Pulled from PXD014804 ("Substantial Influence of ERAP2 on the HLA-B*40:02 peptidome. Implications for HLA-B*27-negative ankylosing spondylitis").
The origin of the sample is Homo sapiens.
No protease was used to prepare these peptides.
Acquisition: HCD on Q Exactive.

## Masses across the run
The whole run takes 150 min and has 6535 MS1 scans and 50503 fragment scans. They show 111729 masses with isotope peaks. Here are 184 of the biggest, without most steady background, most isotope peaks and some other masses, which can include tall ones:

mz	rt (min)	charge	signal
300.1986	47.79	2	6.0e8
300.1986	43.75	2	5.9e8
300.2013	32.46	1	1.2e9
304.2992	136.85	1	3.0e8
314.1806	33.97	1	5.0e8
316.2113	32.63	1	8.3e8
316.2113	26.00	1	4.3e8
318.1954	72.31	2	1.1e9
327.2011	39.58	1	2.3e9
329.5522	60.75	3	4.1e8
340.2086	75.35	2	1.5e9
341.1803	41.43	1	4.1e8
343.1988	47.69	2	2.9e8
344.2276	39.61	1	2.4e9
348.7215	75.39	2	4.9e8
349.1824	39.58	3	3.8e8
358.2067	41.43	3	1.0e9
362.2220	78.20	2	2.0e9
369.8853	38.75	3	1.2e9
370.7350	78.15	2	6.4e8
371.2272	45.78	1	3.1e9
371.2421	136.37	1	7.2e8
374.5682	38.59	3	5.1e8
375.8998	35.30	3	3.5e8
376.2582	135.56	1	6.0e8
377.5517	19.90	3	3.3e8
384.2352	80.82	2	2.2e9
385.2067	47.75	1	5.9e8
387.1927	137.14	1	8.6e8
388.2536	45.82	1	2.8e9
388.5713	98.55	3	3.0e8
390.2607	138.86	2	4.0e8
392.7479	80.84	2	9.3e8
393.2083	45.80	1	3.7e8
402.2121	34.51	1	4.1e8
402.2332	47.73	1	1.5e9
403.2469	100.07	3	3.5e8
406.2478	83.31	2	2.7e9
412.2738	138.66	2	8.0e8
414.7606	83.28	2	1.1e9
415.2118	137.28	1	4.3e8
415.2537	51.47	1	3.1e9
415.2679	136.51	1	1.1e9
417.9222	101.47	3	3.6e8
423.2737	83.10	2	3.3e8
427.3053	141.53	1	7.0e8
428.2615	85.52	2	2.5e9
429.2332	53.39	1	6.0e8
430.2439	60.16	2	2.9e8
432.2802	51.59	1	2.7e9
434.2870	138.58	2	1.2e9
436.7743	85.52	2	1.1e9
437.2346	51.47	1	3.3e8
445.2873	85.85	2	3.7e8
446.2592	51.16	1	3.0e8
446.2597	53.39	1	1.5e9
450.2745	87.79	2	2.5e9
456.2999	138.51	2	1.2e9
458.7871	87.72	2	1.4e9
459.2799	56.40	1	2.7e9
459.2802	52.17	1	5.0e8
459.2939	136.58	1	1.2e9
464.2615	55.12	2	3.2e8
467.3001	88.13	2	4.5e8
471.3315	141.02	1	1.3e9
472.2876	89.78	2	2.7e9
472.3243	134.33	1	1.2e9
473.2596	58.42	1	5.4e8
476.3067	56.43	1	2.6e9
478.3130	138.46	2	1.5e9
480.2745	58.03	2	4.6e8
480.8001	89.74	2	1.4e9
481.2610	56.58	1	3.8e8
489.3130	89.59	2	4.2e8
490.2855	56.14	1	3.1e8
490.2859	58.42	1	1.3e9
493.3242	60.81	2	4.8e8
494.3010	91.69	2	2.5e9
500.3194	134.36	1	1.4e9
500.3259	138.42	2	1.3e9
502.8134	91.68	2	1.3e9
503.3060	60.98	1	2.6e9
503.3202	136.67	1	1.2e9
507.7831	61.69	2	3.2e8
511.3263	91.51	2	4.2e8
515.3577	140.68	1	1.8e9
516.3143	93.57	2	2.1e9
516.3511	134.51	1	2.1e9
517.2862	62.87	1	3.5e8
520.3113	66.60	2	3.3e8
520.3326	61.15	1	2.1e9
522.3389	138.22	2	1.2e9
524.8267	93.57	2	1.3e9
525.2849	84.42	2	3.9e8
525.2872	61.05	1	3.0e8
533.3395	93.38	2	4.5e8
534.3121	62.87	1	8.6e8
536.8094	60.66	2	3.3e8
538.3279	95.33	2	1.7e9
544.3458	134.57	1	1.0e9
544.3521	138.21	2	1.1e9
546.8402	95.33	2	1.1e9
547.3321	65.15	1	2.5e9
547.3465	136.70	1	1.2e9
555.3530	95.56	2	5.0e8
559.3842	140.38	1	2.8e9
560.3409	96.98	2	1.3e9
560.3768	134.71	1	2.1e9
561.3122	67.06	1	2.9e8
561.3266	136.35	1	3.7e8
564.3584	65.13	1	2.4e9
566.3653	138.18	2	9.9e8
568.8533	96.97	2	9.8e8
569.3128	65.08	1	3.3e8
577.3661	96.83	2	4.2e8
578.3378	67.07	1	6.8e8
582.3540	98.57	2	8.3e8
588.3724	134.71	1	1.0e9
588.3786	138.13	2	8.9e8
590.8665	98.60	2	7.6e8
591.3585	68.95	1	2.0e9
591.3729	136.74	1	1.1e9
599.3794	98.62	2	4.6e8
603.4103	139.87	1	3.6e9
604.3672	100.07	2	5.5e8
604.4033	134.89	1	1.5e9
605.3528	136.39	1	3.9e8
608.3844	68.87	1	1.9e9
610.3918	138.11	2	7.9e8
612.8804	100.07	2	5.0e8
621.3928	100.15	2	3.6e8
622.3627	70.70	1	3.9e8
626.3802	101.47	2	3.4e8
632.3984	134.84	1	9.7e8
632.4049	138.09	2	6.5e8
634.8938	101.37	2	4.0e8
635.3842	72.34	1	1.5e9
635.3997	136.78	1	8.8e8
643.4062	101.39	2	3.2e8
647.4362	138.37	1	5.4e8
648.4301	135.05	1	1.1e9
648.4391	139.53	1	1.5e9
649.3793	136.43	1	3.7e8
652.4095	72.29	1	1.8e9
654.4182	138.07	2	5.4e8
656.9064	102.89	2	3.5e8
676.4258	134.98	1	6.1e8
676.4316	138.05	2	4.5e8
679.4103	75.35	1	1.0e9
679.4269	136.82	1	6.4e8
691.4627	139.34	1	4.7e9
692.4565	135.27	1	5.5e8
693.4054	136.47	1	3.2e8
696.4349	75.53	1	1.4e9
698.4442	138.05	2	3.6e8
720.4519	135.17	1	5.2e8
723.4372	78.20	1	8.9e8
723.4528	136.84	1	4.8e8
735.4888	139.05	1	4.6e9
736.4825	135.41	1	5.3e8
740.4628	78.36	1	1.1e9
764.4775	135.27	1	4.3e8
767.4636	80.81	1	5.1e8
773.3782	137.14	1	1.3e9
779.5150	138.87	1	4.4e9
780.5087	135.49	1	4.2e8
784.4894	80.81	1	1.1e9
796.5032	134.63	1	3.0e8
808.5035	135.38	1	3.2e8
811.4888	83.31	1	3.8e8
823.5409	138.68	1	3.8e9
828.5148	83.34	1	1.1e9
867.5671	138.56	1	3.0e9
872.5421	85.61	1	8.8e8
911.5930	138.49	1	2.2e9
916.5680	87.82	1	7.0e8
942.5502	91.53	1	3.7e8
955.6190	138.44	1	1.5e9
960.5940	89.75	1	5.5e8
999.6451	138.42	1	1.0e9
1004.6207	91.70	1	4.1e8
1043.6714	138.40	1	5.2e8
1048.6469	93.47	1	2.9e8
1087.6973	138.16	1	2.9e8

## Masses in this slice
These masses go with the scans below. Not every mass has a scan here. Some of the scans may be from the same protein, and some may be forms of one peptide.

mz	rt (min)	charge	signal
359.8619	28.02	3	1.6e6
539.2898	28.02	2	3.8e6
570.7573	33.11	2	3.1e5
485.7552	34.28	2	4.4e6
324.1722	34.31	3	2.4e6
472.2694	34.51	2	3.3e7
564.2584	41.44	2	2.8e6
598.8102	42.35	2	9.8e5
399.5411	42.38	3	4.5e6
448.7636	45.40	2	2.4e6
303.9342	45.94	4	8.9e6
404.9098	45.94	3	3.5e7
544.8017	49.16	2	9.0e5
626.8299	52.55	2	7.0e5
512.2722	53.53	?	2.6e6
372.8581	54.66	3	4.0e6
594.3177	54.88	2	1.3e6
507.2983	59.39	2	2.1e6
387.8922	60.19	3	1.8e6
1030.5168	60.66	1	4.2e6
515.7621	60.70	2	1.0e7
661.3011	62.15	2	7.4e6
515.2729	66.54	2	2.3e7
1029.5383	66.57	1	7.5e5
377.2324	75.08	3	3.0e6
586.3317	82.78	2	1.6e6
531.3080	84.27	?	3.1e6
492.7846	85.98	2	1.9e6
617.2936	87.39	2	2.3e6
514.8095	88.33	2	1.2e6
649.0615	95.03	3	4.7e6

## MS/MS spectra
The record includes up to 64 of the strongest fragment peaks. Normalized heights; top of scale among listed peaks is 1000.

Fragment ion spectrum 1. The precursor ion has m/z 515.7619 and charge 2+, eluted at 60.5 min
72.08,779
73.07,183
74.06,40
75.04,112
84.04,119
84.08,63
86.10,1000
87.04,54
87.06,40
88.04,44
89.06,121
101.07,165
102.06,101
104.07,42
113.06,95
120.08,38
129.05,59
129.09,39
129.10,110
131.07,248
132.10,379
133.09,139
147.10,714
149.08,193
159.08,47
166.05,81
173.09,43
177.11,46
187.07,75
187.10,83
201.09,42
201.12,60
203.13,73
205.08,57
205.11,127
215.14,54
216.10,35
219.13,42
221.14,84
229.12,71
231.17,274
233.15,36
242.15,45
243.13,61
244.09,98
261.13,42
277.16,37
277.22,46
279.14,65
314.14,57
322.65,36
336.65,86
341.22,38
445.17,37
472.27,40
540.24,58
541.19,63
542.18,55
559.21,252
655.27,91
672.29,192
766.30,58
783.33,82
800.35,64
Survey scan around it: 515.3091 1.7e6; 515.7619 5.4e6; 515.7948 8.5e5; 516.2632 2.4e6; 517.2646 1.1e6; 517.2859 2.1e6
Matched peaks: 132.10 y1 +L, 231.17 y2 +V, 244.09 b2 +NE, 445.17 b4 +NS, 559.21 b5 +N, 672.29 b6 +I, 800.35 b7 +Q, 341.22 y3-H2O, 542.18 b5-NH3, 655.27 b6-NH3, 783.33 b7-NH3, 87.06 a1, 216.10 a2, 242.15 int(IQ), 72.08 immonium V, 84.04 immonium E-H2O, 86.10 immonium L/I, 101.07 immonium Q, 102.06 immonium E
Top candidate: NENSNIQVL [99%]
Protein: Pre-mRNA 3'-end-processing factor FIP1 (FIP1L1, Q6UN15)

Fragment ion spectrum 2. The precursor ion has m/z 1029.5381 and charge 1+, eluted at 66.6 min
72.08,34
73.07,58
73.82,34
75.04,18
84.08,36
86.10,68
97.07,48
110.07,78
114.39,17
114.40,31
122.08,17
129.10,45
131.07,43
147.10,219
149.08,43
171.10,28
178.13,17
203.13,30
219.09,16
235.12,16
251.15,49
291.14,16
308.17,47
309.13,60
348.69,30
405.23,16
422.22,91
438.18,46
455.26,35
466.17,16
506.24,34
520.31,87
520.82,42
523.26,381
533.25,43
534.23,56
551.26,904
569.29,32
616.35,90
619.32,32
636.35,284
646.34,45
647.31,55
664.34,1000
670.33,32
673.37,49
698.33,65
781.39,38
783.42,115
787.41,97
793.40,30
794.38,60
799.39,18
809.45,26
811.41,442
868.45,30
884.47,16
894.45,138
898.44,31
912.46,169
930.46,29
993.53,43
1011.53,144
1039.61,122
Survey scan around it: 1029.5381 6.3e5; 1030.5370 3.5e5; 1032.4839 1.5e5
Matched peaks: 616.35 y5, 673.37 y6 +G, 787.41 y7 +N, 551.26 b5, 664.34 b6 +I, 811.41 b7 +F, 912.46 b8 +T, 898.44 y8-H2O, 533.25 b5-H2O, 534.23 b5-NH3, 646.34 b6-H2O, 647.31 b6-NH3, 793.40 b7-H2O, 794.38 b7-NH3, 894.45 b8-H2O, 523.26 a5, 636.35 a6, 783.42 a7, 1011.53 parent-H2O, 251.15 int(HI), 308.17 int(GHI), 309.13 int(NGH), 422.22 int(NGHI), 438.18 int(ENGH), 72.08 immonium V, 86.10 immonium L/I, 110.07 immonium H
Top candidate: IENGHIFTV [99%]
Protein: Cullin-3 (CUL3, Q13618)

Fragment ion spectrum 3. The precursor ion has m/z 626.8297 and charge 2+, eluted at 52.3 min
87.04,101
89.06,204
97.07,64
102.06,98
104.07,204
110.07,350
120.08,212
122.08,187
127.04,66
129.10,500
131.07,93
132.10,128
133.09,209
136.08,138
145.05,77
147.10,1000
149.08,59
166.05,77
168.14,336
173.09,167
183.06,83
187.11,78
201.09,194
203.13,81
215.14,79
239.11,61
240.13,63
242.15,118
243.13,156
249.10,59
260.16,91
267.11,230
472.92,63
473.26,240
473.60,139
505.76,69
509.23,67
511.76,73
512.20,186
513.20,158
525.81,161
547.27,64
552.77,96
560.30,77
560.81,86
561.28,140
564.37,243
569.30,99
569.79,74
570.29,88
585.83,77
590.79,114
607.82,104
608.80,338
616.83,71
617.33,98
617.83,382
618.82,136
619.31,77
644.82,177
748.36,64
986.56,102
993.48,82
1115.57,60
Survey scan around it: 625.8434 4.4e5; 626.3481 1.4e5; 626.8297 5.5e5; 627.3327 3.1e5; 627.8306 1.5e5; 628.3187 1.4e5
Matched peaks: 132.10 y1 +L, 260.16 y2 +Q, 986.56 y8, 1115.57 y9 +E, 267.11 b2 +HE, 509.23 b4 +LE, 993.48 b8, 561.28 b9++ +Q, 242.15 y2-H2O, 243.13 y2-NH3, 249.10 b2-H2O, 748.36 b6-H2O, 552.77 b9-NH3++, 239.11 a2, 617.83 parent-H2O++, 102.06 immonium E, 110.07 immonium H
Top candidate: HELEKENLQL [98%]
Protein: Girdin (CCDC88A, Q3V6T2) (or a close relative)

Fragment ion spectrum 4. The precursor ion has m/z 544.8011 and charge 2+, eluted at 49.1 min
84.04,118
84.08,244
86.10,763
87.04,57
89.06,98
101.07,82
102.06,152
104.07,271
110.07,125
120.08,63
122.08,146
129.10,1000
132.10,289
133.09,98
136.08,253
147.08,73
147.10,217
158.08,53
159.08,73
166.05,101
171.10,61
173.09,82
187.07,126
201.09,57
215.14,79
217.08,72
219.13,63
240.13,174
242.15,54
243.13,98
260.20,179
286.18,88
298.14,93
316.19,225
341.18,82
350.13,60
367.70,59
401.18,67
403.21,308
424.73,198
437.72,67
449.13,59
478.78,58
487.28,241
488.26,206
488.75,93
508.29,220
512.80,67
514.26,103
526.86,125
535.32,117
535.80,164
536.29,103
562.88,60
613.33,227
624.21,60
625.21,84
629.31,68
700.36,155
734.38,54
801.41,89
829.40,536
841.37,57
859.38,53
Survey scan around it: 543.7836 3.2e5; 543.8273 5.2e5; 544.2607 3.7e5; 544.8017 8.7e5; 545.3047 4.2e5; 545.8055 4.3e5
Matched peaks: 132.10 y1 +L, 260.20 y2 +K, 401.18 b3 +RED, 514.26 b4 +L, 613.33 b5 +V, 700.36 b6 +S, 829.40 b7 +E, 801.41 a7, 84.04 immonium E-H2O, 84.08 immonium K-NH3, 86.10 immonium L/I, 102.06 immonium E
Top candidate: REDLVSEKL [99%]
Protein: Girdin (CCDC88A, Q3V6T2)

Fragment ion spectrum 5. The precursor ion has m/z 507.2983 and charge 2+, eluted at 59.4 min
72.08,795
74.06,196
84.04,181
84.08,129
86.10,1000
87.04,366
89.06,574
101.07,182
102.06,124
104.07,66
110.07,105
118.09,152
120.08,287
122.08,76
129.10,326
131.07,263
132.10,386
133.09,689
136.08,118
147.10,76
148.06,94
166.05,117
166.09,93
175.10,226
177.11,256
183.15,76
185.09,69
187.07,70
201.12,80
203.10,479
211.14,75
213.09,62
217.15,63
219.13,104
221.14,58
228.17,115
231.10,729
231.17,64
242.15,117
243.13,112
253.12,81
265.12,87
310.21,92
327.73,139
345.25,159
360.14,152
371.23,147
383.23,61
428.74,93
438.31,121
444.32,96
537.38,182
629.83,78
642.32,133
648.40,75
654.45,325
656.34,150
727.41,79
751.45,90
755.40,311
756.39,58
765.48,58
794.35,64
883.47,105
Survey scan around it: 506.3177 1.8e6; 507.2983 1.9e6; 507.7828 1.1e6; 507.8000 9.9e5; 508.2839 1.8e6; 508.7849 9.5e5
Matched peaks: 118.09 y1 +V, 217.15 y2 +V, 345.25 y3 +K, 444.32 y4 +V, 654.45 y6 +PI, 327.73 y6++, 231.10 b2 +TE, 360.14 b3 +E, 765.48 y7-H2O, 213.09 b2-H2O, 74.06 a1, 203.10 a2, 310.21 int(PIV), 438.31 int(PIVK), 537.38 int(PIVKV), 72.08 immonium V, 84.04 immonium E-H2O, 84.08 immonium K-NH3, 86.10 immonium L/I, 102.06 immonium E
Top candidate: TEEPIVKVV [99%]
Protein: Cullin-3 (CUL3, Q13618)

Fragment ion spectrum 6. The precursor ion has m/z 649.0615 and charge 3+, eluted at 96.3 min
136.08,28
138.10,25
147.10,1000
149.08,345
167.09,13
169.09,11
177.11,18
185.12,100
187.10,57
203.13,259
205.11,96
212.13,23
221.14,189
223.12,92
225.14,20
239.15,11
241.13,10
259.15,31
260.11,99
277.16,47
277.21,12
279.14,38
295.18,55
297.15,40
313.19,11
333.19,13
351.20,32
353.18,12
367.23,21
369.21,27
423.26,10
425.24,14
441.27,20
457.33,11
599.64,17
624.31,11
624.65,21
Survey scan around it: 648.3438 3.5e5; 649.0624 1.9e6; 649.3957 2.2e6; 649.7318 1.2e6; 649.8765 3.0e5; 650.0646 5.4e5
Matched peaks: -
Top candidate: unknown

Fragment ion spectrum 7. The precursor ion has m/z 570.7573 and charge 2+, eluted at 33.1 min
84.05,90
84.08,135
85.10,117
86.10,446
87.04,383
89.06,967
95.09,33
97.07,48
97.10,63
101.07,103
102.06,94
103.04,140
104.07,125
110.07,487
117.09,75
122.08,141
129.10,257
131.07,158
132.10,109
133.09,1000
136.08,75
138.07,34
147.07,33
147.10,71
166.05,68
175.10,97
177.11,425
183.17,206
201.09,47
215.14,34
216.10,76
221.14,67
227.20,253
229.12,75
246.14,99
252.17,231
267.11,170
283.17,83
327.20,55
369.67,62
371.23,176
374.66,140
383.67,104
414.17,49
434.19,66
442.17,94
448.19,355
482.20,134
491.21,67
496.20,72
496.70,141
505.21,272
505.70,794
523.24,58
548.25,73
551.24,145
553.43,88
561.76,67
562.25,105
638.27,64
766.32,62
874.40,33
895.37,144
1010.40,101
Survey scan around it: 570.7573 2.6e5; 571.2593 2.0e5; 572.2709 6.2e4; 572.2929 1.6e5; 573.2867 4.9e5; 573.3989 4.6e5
Matched peaks: 132.10 y1 +L, 246.14 y2 +N, 874.40 y7, 267.11 b2 +HE, 414.17 b3 +F, 551.24 b4 +H, 638.27 b5 +S, 766.32 b6 +Q, 383.67 b6++, 895.37 b7 +E, 448.19 b7++, 505.21 b8++ +N, 229.12 y2-NH3, 374.66 b6-H2O++, 496.20 b8-H2O++, 496.70 b8-NH3++, 561.76 parent-H2O++, 562.25 parent-NH3++, 482.20 int(HSQE), 84.05 immonium E-H2O, 86.10 immonium L/I, 101.07 immonium Q, 102.06 immonium E, 110.07 immonium H
Top candidate: HEFHSQENL [99%]
Protein: StAR-related lipid transfer protein 13 (STARD13, Q9Y3M8)

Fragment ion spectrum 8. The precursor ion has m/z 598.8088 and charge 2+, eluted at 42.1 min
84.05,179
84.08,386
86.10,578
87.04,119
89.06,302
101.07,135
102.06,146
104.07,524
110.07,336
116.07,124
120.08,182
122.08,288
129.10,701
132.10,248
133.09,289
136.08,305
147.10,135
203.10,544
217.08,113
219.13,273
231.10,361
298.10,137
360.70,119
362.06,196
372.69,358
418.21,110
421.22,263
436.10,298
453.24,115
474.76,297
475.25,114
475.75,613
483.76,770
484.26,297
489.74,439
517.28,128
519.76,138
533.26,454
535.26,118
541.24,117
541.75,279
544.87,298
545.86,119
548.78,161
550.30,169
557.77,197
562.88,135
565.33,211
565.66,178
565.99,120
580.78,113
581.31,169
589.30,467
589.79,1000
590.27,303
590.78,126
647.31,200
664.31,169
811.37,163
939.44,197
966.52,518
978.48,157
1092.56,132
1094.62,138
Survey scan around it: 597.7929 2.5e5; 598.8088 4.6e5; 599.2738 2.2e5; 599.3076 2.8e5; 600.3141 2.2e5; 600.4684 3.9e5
Matched peaks: 132.10 y1 +L, 219.13 y2 +S, 453.24 y4 +PH, 550.30 y5 +P, 966.52 y8 +PRY, 483.76 y8++, 231.10 b2 +TE, 484.26 b4 +PR, 647.31 b5 +Y, 372.69 b6++ +P, 421.22 b7++ +P, 978.48 b8 +H, 489.74 b8++, 533.26 b9++ +S, 474.76 y8-H2O++, 475.25 y8-NH3++, 203.10 a2, 84.05 immonium E-H2O, 86.10 immonium L/I, 102.06 immonium E, 110.07 immonium H, 136.08 immonium Y
Top candidate: TEPRYPPHSL [99%]
Protein: Nuclear receptor corepressor 2 (NCOR2, Q9Y618)

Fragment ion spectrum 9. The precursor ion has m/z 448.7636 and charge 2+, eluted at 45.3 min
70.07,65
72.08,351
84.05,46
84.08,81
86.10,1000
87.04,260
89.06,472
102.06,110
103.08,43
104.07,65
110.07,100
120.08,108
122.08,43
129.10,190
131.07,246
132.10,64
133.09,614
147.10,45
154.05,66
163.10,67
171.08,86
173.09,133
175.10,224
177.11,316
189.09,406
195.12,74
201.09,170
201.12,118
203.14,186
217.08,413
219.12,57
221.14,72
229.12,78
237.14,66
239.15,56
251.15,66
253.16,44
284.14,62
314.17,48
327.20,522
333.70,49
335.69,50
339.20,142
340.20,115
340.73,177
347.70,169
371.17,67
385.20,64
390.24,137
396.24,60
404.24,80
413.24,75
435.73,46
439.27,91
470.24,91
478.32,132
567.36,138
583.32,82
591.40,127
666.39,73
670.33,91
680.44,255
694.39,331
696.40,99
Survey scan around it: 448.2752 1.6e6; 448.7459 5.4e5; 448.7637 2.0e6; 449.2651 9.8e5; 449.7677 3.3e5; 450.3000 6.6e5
Matched peaks: 203.14 y2 +LA, 340.20 y3 +H, 439.27 y4 +V, 567.36 y5 +K, 680.44 y6 +L, 340.73 y6++, 217.08 b2 +SE, 694.39 b6, 347.70 b6++, 404.24 b7++ +L, 396.24 y7-H2O++, 189.09 a2, 666.39 a6, 478.32 int(LKVH), 72.08 immonium V, 84.05 immonium E-H2O, 84.08 immonium K-NH3, 86.10 immonium L/I, 102.06 immonium E, 110.07 immonium H
Top candidate: SELKVHLA [99%]
Protein: Centromere protein M (CENPM, Q9NSP4)

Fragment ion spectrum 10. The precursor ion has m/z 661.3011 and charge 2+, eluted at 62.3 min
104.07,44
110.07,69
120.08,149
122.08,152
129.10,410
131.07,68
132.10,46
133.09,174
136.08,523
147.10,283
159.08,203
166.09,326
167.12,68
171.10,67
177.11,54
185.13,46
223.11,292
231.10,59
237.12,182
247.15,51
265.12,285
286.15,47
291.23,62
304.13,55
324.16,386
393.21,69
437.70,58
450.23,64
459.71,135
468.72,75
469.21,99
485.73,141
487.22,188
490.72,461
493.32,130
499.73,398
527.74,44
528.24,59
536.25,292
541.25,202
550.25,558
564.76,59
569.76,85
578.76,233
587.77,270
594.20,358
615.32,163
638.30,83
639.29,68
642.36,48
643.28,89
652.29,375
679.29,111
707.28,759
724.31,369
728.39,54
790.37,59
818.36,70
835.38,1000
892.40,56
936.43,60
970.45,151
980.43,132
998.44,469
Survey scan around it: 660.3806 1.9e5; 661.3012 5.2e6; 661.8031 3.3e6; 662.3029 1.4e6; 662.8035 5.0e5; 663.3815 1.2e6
Matched peaks: -
Top candidate: not identified

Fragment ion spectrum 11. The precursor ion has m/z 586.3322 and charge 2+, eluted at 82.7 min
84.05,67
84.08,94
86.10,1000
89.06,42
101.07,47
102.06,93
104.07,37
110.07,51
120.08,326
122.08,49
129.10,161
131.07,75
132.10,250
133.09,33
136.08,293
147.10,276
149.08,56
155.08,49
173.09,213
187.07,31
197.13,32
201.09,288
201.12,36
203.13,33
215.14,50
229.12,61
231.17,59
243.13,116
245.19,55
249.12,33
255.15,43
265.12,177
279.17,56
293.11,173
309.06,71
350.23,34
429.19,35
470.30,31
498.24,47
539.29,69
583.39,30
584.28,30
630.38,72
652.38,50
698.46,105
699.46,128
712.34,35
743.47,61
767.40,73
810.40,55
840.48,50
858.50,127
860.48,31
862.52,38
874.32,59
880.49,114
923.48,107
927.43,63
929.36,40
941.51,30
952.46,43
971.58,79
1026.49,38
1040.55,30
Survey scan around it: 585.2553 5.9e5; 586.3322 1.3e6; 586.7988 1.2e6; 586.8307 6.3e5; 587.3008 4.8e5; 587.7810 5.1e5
Matched peaks: 132.10 y1 +L, 630.38 y5, 743.47 y6 +I, 858.50 y7 +D, 971.58 y8 +I, 201.09 b2 +AE, 429.19 b4 +ID, 243.13 y2-H2O, 840.48 y7-H2O, 173.09 a2, 470.30 int(IDIK), 84.05 immonium E-H2O, 84.08 immonium K-NH3, 86.10 immonium L/I, 101.07 immonium Q, 102.06 immonium E
Top candidate: AEIDIKLQEL [99%]
Protein: Fibrous sheath-interacting protein 1 (FSIP1, Q8NA03)

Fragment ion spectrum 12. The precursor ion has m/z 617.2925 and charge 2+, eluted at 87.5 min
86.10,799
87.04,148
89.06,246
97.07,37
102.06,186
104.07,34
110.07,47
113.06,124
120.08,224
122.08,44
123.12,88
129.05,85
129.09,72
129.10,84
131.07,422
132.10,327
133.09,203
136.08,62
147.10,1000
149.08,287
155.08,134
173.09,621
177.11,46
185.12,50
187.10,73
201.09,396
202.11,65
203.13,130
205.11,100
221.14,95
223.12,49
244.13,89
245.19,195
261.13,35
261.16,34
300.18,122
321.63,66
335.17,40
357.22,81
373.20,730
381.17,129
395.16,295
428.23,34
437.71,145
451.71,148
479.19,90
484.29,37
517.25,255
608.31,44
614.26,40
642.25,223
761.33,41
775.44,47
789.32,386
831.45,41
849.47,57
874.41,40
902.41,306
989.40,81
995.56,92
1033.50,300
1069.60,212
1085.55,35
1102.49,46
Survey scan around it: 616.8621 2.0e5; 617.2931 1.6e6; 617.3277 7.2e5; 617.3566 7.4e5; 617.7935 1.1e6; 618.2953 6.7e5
Matched peaks: 132.10 y1 +L, 245.19 y2 +L, 1033.50 y8, 517.25 y8++, 201.09 b2 +AE, 989.40 b8, 1102.49 b9 +L, 173.09 a2, 479.19 int(PEDH), 642.25 int(PEDHY), 789.32 int(PEDHYF), 86.10 immonium L/I, 102.06 immonium E, 110.07 immonium H, 120.08 immonium F, 136.08 immonium Y
Top candidate: AEPEDHYFLL [90%]
Protein: Actin-related protein 3 (ACTR3, P61158)

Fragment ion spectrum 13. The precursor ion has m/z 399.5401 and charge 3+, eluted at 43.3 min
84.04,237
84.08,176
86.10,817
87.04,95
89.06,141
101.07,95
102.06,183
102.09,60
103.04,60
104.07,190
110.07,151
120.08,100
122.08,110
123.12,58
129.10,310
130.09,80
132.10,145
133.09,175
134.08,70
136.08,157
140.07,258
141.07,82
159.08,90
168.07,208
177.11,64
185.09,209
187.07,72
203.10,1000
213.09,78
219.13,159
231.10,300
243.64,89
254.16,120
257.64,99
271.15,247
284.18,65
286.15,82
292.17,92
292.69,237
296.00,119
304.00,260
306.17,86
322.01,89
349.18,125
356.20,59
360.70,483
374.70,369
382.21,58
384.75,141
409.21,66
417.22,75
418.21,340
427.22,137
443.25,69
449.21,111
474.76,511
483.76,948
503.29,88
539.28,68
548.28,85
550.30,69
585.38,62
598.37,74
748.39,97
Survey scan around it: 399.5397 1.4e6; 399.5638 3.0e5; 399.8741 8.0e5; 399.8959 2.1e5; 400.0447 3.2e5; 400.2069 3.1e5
The same neutral mass as scan 8, at another charge. Recurring here: that scan's b2, y1, y2, y5 and y8++.
Matched peaks: 132.10 y1 +L, 219.13 y2 +S, 356.20 y3 +H, 550.30 y5 +PP, 483.76 y8++ +PRY, 548.28 y9++ +E, 231.10 b2 +TE, 474.76 y8-H2O++, 539.28 y9-H2O++, 213.09 b2-H2O, 203.10 a2, 417.22 int(PRY), 748.39 int(PRYPPH), 84.04 immonium E-H2O, 86.10 immonium L/I, 102.06 immonium E, 110.07 immonium H, 136.08 immonium Y
Top candidate: TEPRYPPHSL [99%]
Protein: Nuclear receptor corepressor 2 (NCOR2, Q9Y618)

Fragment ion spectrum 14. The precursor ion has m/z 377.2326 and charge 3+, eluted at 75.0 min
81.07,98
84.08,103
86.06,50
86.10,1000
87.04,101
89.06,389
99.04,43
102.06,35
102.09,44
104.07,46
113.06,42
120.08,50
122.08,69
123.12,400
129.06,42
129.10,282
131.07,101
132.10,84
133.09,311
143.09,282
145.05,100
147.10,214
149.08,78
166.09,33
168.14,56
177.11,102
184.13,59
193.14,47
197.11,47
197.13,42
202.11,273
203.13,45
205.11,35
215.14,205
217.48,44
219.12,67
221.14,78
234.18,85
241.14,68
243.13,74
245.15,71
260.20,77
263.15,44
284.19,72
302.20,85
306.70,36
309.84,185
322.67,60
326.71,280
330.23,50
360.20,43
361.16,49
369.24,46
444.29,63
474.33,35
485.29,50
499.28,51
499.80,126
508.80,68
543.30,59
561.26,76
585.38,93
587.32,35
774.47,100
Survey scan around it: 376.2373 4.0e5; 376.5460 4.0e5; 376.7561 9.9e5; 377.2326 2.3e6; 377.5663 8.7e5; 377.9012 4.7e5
Matched peaks: 132.10 y1 +L, 260.20 y2 +K, 474.33 y4 +TI, 330.23 y6++ +GK, 774.47 y7 +D, 508.80 y9++ +EL, 243.13 b2 +IE, 499.80 b9++, 215.14 a2, 84.08 immonium K-NH3, 86.10 immonium L/I, 102.06 immonium E
Top candidate: IELDGKTIKL [99%]
Protein: Ras-related protein Rab-1A (RAB1A, P62820) (or a close relative)

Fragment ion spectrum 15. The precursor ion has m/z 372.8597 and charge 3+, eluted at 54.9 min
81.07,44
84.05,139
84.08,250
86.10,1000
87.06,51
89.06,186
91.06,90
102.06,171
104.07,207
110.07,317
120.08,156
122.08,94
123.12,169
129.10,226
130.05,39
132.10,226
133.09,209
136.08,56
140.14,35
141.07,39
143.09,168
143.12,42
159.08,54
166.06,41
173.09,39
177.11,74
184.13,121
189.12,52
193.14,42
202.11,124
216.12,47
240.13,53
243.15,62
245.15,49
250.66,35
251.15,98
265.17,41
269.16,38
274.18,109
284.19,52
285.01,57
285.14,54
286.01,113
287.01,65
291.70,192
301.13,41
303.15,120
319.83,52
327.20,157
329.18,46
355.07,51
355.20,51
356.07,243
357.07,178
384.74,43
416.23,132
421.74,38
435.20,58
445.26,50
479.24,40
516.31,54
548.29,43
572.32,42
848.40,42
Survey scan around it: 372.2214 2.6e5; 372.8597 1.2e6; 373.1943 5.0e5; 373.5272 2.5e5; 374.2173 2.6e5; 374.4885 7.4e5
Matched peaks: 303.15 y2 +HF, 416.23 y3 +I, 572.32 y5 +GV, 329.18 b3 +KEA, 240.13 b2-H2O, 84.05 immonium E-H2O, 84.08 immonium K-NH3, 86.10 immonium L/I, 102.06 immonium E, 110.07 immonium H, 120.08 immonium F
Top candidate: KEAESGVIHF [90%]
Protein: Zinc finger BED domain-containing protein 4 (ZBED4, O75132)

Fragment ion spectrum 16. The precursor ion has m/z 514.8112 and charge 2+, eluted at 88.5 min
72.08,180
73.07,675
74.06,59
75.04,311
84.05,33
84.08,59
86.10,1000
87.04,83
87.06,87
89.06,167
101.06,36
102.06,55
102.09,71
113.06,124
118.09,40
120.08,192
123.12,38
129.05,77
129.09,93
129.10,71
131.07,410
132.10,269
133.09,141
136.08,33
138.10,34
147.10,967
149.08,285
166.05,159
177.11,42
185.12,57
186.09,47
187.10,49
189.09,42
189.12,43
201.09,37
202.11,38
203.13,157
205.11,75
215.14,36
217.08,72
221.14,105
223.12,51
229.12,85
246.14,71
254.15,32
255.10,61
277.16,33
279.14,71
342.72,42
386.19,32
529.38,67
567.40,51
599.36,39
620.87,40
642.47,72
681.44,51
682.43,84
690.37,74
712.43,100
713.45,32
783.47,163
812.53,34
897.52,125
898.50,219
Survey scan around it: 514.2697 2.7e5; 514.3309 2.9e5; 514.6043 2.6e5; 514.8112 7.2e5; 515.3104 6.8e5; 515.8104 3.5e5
Matched peaks: 132.10 y1 +L, 246.14 y2 +N, 812.53 y7, 217.08 b2 +TD, 599.36 b5 +IRL, 712.43 b6 +L, 783.47 b7 +A, 897.52 b8 +N, 229.12 y2-NH3, 682.43 y6-NH3, 74.06 a1, 189.09 a2, 86.10 immonium L/I, 87.06 immonium N
Top candidate: TDIRLLANL [98%]
Protein: Adenylosuccinate lyase (ADSL, P30566)

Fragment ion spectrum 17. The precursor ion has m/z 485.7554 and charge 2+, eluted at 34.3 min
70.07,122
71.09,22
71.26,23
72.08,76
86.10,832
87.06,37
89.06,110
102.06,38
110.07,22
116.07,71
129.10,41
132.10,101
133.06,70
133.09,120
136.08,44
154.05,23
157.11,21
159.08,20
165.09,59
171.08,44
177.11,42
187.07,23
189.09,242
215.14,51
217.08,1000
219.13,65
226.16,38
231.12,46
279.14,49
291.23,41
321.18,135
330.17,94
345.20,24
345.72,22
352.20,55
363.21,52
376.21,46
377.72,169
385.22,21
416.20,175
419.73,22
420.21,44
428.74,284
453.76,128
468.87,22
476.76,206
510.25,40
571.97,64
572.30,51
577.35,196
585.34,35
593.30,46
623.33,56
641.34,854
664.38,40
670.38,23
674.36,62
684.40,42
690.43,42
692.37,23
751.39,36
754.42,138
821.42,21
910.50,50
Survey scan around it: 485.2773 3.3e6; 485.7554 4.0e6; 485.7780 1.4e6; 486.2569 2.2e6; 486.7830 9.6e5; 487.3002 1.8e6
Matched peaks: 132.10 y1 +L, 279.14 y2 +M[+15.9949], 416.20 y3 +H, 641.34 y5 +PK, 321.18 y5++, 754.42 y6 +I, 377.72 y6++, 217.08 b2 +SE, 330.17 b3 +I, 692.37 b6 +PKH, 420.21 b7++ +M[+15.9949], 215.14 y2-CH4SO, 352.20 y3-CH4SO, 577.35 y5-CH4SO, 690.43 y6-CH4SO, 345.72 y6-CH4SO++, 674.36 b6-H2O, 189.09 a2, 664.38 a6, 453.76 parent-CH4SO++, 226.16 int(PK), 363.21 int(PKH), 510.25 int(PKHM[+15.9949]), 70.07 immonium P, 86.10 immonium L/I, 102.06 immonium E, 110.07 immonium H
Top candidate: SEIPKHM[+15.9949]L [99%]
Protein: Translin-associated protein X (TSNAX, Q99598)

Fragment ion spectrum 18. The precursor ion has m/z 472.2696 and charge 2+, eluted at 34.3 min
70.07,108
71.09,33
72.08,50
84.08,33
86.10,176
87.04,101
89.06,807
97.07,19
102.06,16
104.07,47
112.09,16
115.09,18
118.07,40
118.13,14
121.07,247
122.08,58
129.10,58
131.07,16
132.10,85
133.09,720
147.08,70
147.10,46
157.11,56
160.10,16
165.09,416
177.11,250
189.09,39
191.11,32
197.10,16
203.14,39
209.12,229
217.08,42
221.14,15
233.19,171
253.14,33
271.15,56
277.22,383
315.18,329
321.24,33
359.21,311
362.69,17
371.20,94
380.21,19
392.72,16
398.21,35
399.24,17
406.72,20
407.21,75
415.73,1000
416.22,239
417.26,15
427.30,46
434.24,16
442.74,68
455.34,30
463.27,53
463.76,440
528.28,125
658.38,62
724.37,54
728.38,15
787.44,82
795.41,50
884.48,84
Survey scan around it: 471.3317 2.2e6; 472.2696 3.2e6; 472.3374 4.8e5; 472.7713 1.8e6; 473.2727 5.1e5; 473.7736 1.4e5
Matched peaks: 132.10 y1 +I, 203.14 y2 +A, 658.38 y6, 787.44 y7 +E, 399.24 b3 +REI, 528.28 b4 +E, 371.20 b6++ +GR, 406.72 b7++ +A, 724.37 b6-NH3, 362.69 b6-NH3++, 795.41 b7-NH3, 398.21 b7-NH3++, 463.27 parent-H2O++, 463.76 parent-NH3++, 86.10 immonium L/I, 102.06 immonium E, 112.09 immonium R-NH3
Top candidate: REIEGRAI [99%]
Protein: Nucleolin (NCL, P19338)

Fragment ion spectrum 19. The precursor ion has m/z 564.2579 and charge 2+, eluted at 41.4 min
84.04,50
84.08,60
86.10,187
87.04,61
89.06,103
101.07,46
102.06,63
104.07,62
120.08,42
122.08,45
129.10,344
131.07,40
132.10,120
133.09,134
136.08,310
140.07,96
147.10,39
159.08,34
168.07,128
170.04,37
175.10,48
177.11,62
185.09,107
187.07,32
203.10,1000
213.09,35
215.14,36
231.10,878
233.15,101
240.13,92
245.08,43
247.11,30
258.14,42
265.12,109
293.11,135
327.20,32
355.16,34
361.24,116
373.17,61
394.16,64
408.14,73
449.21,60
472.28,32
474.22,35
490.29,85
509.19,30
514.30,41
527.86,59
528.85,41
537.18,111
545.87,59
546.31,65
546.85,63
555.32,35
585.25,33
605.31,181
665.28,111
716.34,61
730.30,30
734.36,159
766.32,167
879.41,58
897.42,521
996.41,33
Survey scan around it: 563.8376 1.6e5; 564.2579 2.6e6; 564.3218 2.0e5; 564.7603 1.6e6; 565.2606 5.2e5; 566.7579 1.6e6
Matched peaks: 132.10 y1 +L, 233.15 y2 +T, 361.24 y3 +K, 490.29 y4 +E, 605.31 y5 +D, 734.36 y6 +E, 897.42 y7 +Y, 449.21 y7++, 231.10 b2 +TE, 394.16 b3 +Y, 996.41 b8, 215.14 y2-H2O, 472.28 y4-H2O, 716.34 y6-H2O, 879.41 y7-H2O, 213.09 b2-H2O, 203.10 a2, 240.13 int(EK-H2O), 245.08 int(ED), 258.14 int(EK), 265.12 int(EY-CO), 293.11 int(EY), 355.16 int(DEK-H2O), 373.17 int(DEK), 408.14 int(YED), 474.22 int(DEKT), 537.18 int(EYED), 84.04 immonium E-H2O, 84.08 immonium K-NH3, 86.10 immonium L/I, 102.06 immonium E, 136.08 immonium Y
Top candidate: TEYEDEKTL [99%]
Protein: Angiogenic factor with G patch and FHA domains 1 (AGGF1, Q8N302)

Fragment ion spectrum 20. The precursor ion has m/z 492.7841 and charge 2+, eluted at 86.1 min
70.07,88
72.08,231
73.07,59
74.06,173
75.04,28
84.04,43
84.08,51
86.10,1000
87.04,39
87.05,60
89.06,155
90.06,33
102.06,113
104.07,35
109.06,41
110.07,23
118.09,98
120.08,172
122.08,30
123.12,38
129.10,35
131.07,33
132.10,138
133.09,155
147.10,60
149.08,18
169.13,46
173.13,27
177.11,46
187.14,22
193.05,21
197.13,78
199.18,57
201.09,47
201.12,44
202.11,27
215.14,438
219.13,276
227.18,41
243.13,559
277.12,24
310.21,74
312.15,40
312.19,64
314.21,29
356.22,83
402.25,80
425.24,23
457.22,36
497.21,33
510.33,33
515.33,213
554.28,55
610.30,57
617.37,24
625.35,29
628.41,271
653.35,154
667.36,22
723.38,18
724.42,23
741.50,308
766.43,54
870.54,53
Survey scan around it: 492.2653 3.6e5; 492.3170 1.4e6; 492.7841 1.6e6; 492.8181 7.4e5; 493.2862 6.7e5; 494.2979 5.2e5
Matched peaks: 118.09 y1 +V, 219.13 y2 +T, 243.13 b2 +IE, 554.28 b5 +VDP, 653.35 b6 +V, 766.43 b7 +L, 201.12 y2-H2O, 510.33 y5-H2O, 625.35 y6-H2O, 724.42 y7-H2O, 215.14 a2, 314.21 a3, 169.13 int(PV-CO), 197.13 int(PV), 310.21 int(PVL), 312.15 int(VDP), 425.24 int(DPVL), 70.07 immonium P, 72.08 immonium V, 74.06 immonium T, 84.04 immonium E-H2O, 86.10 immonium L/I, 102.06 immonium E
Top candidate: IEVDPVLTV [99%]
Protein: Cytosolic 5'-nucleotidase 3A (NT5C3A, Q9H0P0)

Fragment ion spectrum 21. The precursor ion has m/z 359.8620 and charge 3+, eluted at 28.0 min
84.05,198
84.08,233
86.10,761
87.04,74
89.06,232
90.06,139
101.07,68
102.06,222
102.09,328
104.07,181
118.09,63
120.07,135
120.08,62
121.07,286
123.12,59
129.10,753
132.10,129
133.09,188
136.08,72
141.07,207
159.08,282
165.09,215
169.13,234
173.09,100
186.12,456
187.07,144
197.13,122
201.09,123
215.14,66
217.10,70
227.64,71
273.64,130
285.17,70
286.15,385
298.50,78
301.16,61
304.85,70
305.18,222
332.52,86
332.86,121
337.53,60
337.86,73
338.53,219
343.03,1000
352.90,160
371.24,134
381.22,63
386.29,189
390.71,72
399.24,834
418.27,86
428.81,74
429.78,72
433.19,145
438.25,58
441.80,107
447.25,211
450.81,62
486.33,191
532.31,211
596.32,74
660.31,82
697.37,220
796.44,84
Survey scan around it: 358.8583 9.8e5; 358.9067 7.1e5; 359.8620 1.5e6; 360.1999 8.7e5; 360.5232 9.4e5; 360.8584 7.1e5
Matched peaks: 120.07 y1 +T, 305.18 y3 +GK, 418.27 y4 +I, 532.31 y6 +GG, 286.15 b2 +RE, 399.24 b3 +L, 273.64 b4++ +M[+15.9949], 660.31 b6 +GG, 102.06 y1-H2O, 381.22 b3-H2O, 596.32 b6-CH4SO, 371.24 a3, 338.53 parent-CH4SO+++, 84.05 immonium E-H2O, 84.08 immonium K-NH3, 86.10 immonium L/I
Top candidate: RELM[+15.9949]GGIGKT [99%]
Protein: Reactive oxygen species modulator 1 (ROMO1, P60602)

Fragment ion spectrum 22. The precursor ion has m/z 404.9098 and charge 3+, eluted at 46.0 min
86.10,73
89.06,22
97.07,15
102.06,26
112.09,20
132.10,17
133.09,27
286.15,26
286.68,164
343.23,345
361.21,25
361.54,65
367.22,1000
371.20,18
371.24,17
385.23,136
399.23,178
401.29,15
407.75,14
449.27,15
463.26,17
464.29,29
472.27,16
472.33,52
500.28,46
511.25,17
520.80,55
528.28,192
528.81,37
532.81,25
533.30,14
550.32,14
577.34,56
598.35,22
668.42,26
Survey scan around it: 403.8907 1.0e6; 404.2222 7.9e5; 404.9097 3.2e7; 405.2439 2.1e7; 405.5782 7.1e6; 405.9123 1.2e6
Compared with scan 18, the neutral mass is about 269.18 Da heavier. The peaks in common include scan 18's b3, b4, b6++ and y1. Moved by the same mass: scan 18's y2 to 472.33 (y4 here).
Matched peaks: 132.10 y1 +L, 401.29 y3 +IR, 472.33 y4 +A, 343.23 y6++ +GR, 407.75 y7++ +E, 464.29 y8++ +I, 528.81 y9++ +E, 286.15 b2 +RE, 399.23 b3 +I, 528.28 b4 +E, 371.20 b6++ +GR, 463.26 b8++ +AI, 668.42 y6-NH3, 511.25 b4-NH3, 371.24 a3, 500.28 a4, 86.10 immonium L/I, 102.06 immonium E, 112.09 immonium R-NH3
Top candidate: REIEGRAIRL [99%]
Protein: Nucleolin (NCL, P19338)

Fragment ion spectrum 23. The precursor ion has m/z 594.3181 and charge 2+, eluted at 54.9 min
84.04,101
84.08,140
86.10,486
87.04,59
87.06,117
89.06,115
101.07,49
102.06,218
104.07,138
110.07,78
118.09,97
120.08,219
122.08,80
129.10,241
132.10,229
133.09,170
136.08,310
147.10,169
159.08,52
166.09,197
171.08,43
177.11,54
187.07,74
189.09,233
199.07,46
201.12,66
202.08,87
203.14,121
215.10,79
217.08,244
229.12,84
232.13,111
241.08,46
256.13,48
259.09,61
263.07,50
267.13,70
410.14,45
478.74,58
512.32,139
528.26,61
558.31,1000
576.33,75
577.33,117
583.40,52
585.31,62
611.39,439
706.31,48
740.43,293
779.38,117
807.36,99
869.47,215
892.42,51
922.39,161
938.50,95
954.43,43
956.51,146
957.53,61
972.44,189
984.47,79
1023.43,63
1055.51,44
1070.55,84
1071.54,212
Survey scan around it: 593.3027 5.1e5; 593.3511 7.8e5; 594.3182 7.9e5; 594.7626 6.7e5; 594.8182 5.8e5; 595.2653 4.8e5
Matched peaks: 118.09 y1 +V, 232.13 y2 +N, 512.32 b4, 611.39 b5 +V, 740.43 b6 +E, 869.47 b7 +E, 956.51 b8 +S, 1070.55 b9 +N, 215.10 y2-NH3, 938.50 b8-H2O, 583.40 a5, 585.31 parent-H2O++, 84.04 immonium E-H2O, 86.10 immonium L/I, 87.06 immonium N, 102.06 immonium E
Top candidate: REILVEESNV [99%]
Protein: Serine/threonine-protein phosphatase 4 catalytic subunit (PPP4C, P60510)

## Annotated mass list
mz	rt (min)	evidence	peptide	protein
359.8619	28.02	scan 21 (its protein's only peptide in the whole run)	RELM[+15.9949]GGIGKT	ROMO1 (rests on one peptide)
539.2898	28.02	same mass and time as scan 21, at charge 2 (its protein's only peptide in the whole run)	RELM[+15.9949]GGIGKT	ROMO1 (rests on one peptide)
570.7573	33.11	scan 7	HEFHSQENL	STARD13
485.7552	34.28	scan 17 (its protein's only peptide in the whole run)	SEIPKHM[+15.9949]L	TSNAX (rests on one peptide)
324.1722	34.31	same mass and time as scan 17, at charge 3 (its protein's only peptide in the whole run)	SEIPKHM[+15.9949]L	TSNAX (rests on one peptide)
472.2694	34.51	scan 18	REIEGRAI	NCL
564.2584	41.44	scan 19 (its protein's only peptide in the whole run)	TEYEDEKTL	AGGF1 (rests on one peptide)
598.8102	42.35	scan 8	TEPRYPPHSL	NCOR2
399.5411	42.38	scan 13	TEPRYPPHSL	NCOR2
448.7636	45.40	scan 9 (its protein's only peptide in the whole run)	SELKVHLA	CENPM (rests on one peptide)
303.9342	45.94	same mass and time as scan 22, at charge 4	REIEGRAIRL	NCL
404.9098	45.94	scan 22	REIEGRAIRL	NCL
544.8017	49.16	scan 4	REDLVSEKL	CCDC88A
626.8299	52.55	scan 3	HELEKENLQL	CCDC88A (or a close relative)
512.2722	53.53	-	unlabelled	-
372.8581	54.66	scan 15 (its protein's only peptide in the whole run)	KEAESGVIHF	ZBED4 (rests on one peptide)
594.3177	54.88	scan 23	REILVEESNV	PPP4C
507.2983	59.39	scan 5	TEEPIVKVV	CUL3
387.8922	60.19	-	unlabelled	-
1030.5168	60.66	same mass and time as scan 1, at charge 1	NENSNIQVL	FIP1L1
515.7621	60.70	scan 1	NENSNIQVL	FIP1L1
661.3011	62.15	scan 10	unlabelled	-
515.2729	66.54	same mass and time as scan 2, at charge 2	IENGHIFTV	CUL3
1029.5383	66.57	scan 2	IENGHIFTV	CUL3
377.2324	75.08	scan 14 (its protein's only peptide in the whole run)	IELDGKTIKL	RAB1A (or a close relative) (rests on one peptide)
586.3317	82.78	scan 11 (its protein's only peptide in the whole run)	AEIDIKLQEL	FSIP1 (rests on one peptide)
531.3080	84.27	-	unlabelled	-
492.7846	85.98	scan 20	IEVDPVLTV	NT5C3A
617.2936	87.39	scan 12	AEPEDHYFLL	ACTR3
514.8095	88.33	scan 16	TDIRLLANL	ADSL
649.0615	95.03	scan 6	unlabelled	-

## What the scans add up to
- Scans 2 and 5: 2 peptides of Cullin-3 (CUL3, Q13618). These scans cover residues 256-264 and 653-661 of its 768 residues.
- Scans 3 and 4: 2 peptides of Girdin (CCDC88A, Q3V6T2). These scans cover residues 378-387 and 908-916 of its 1871 residues. 1 of the peptides could also come from a close relative.
- Scans 18 and 22: 2 peptides of Nucleolin (NCL, P19338). These scans cover residues 546-555 of its 710 residues.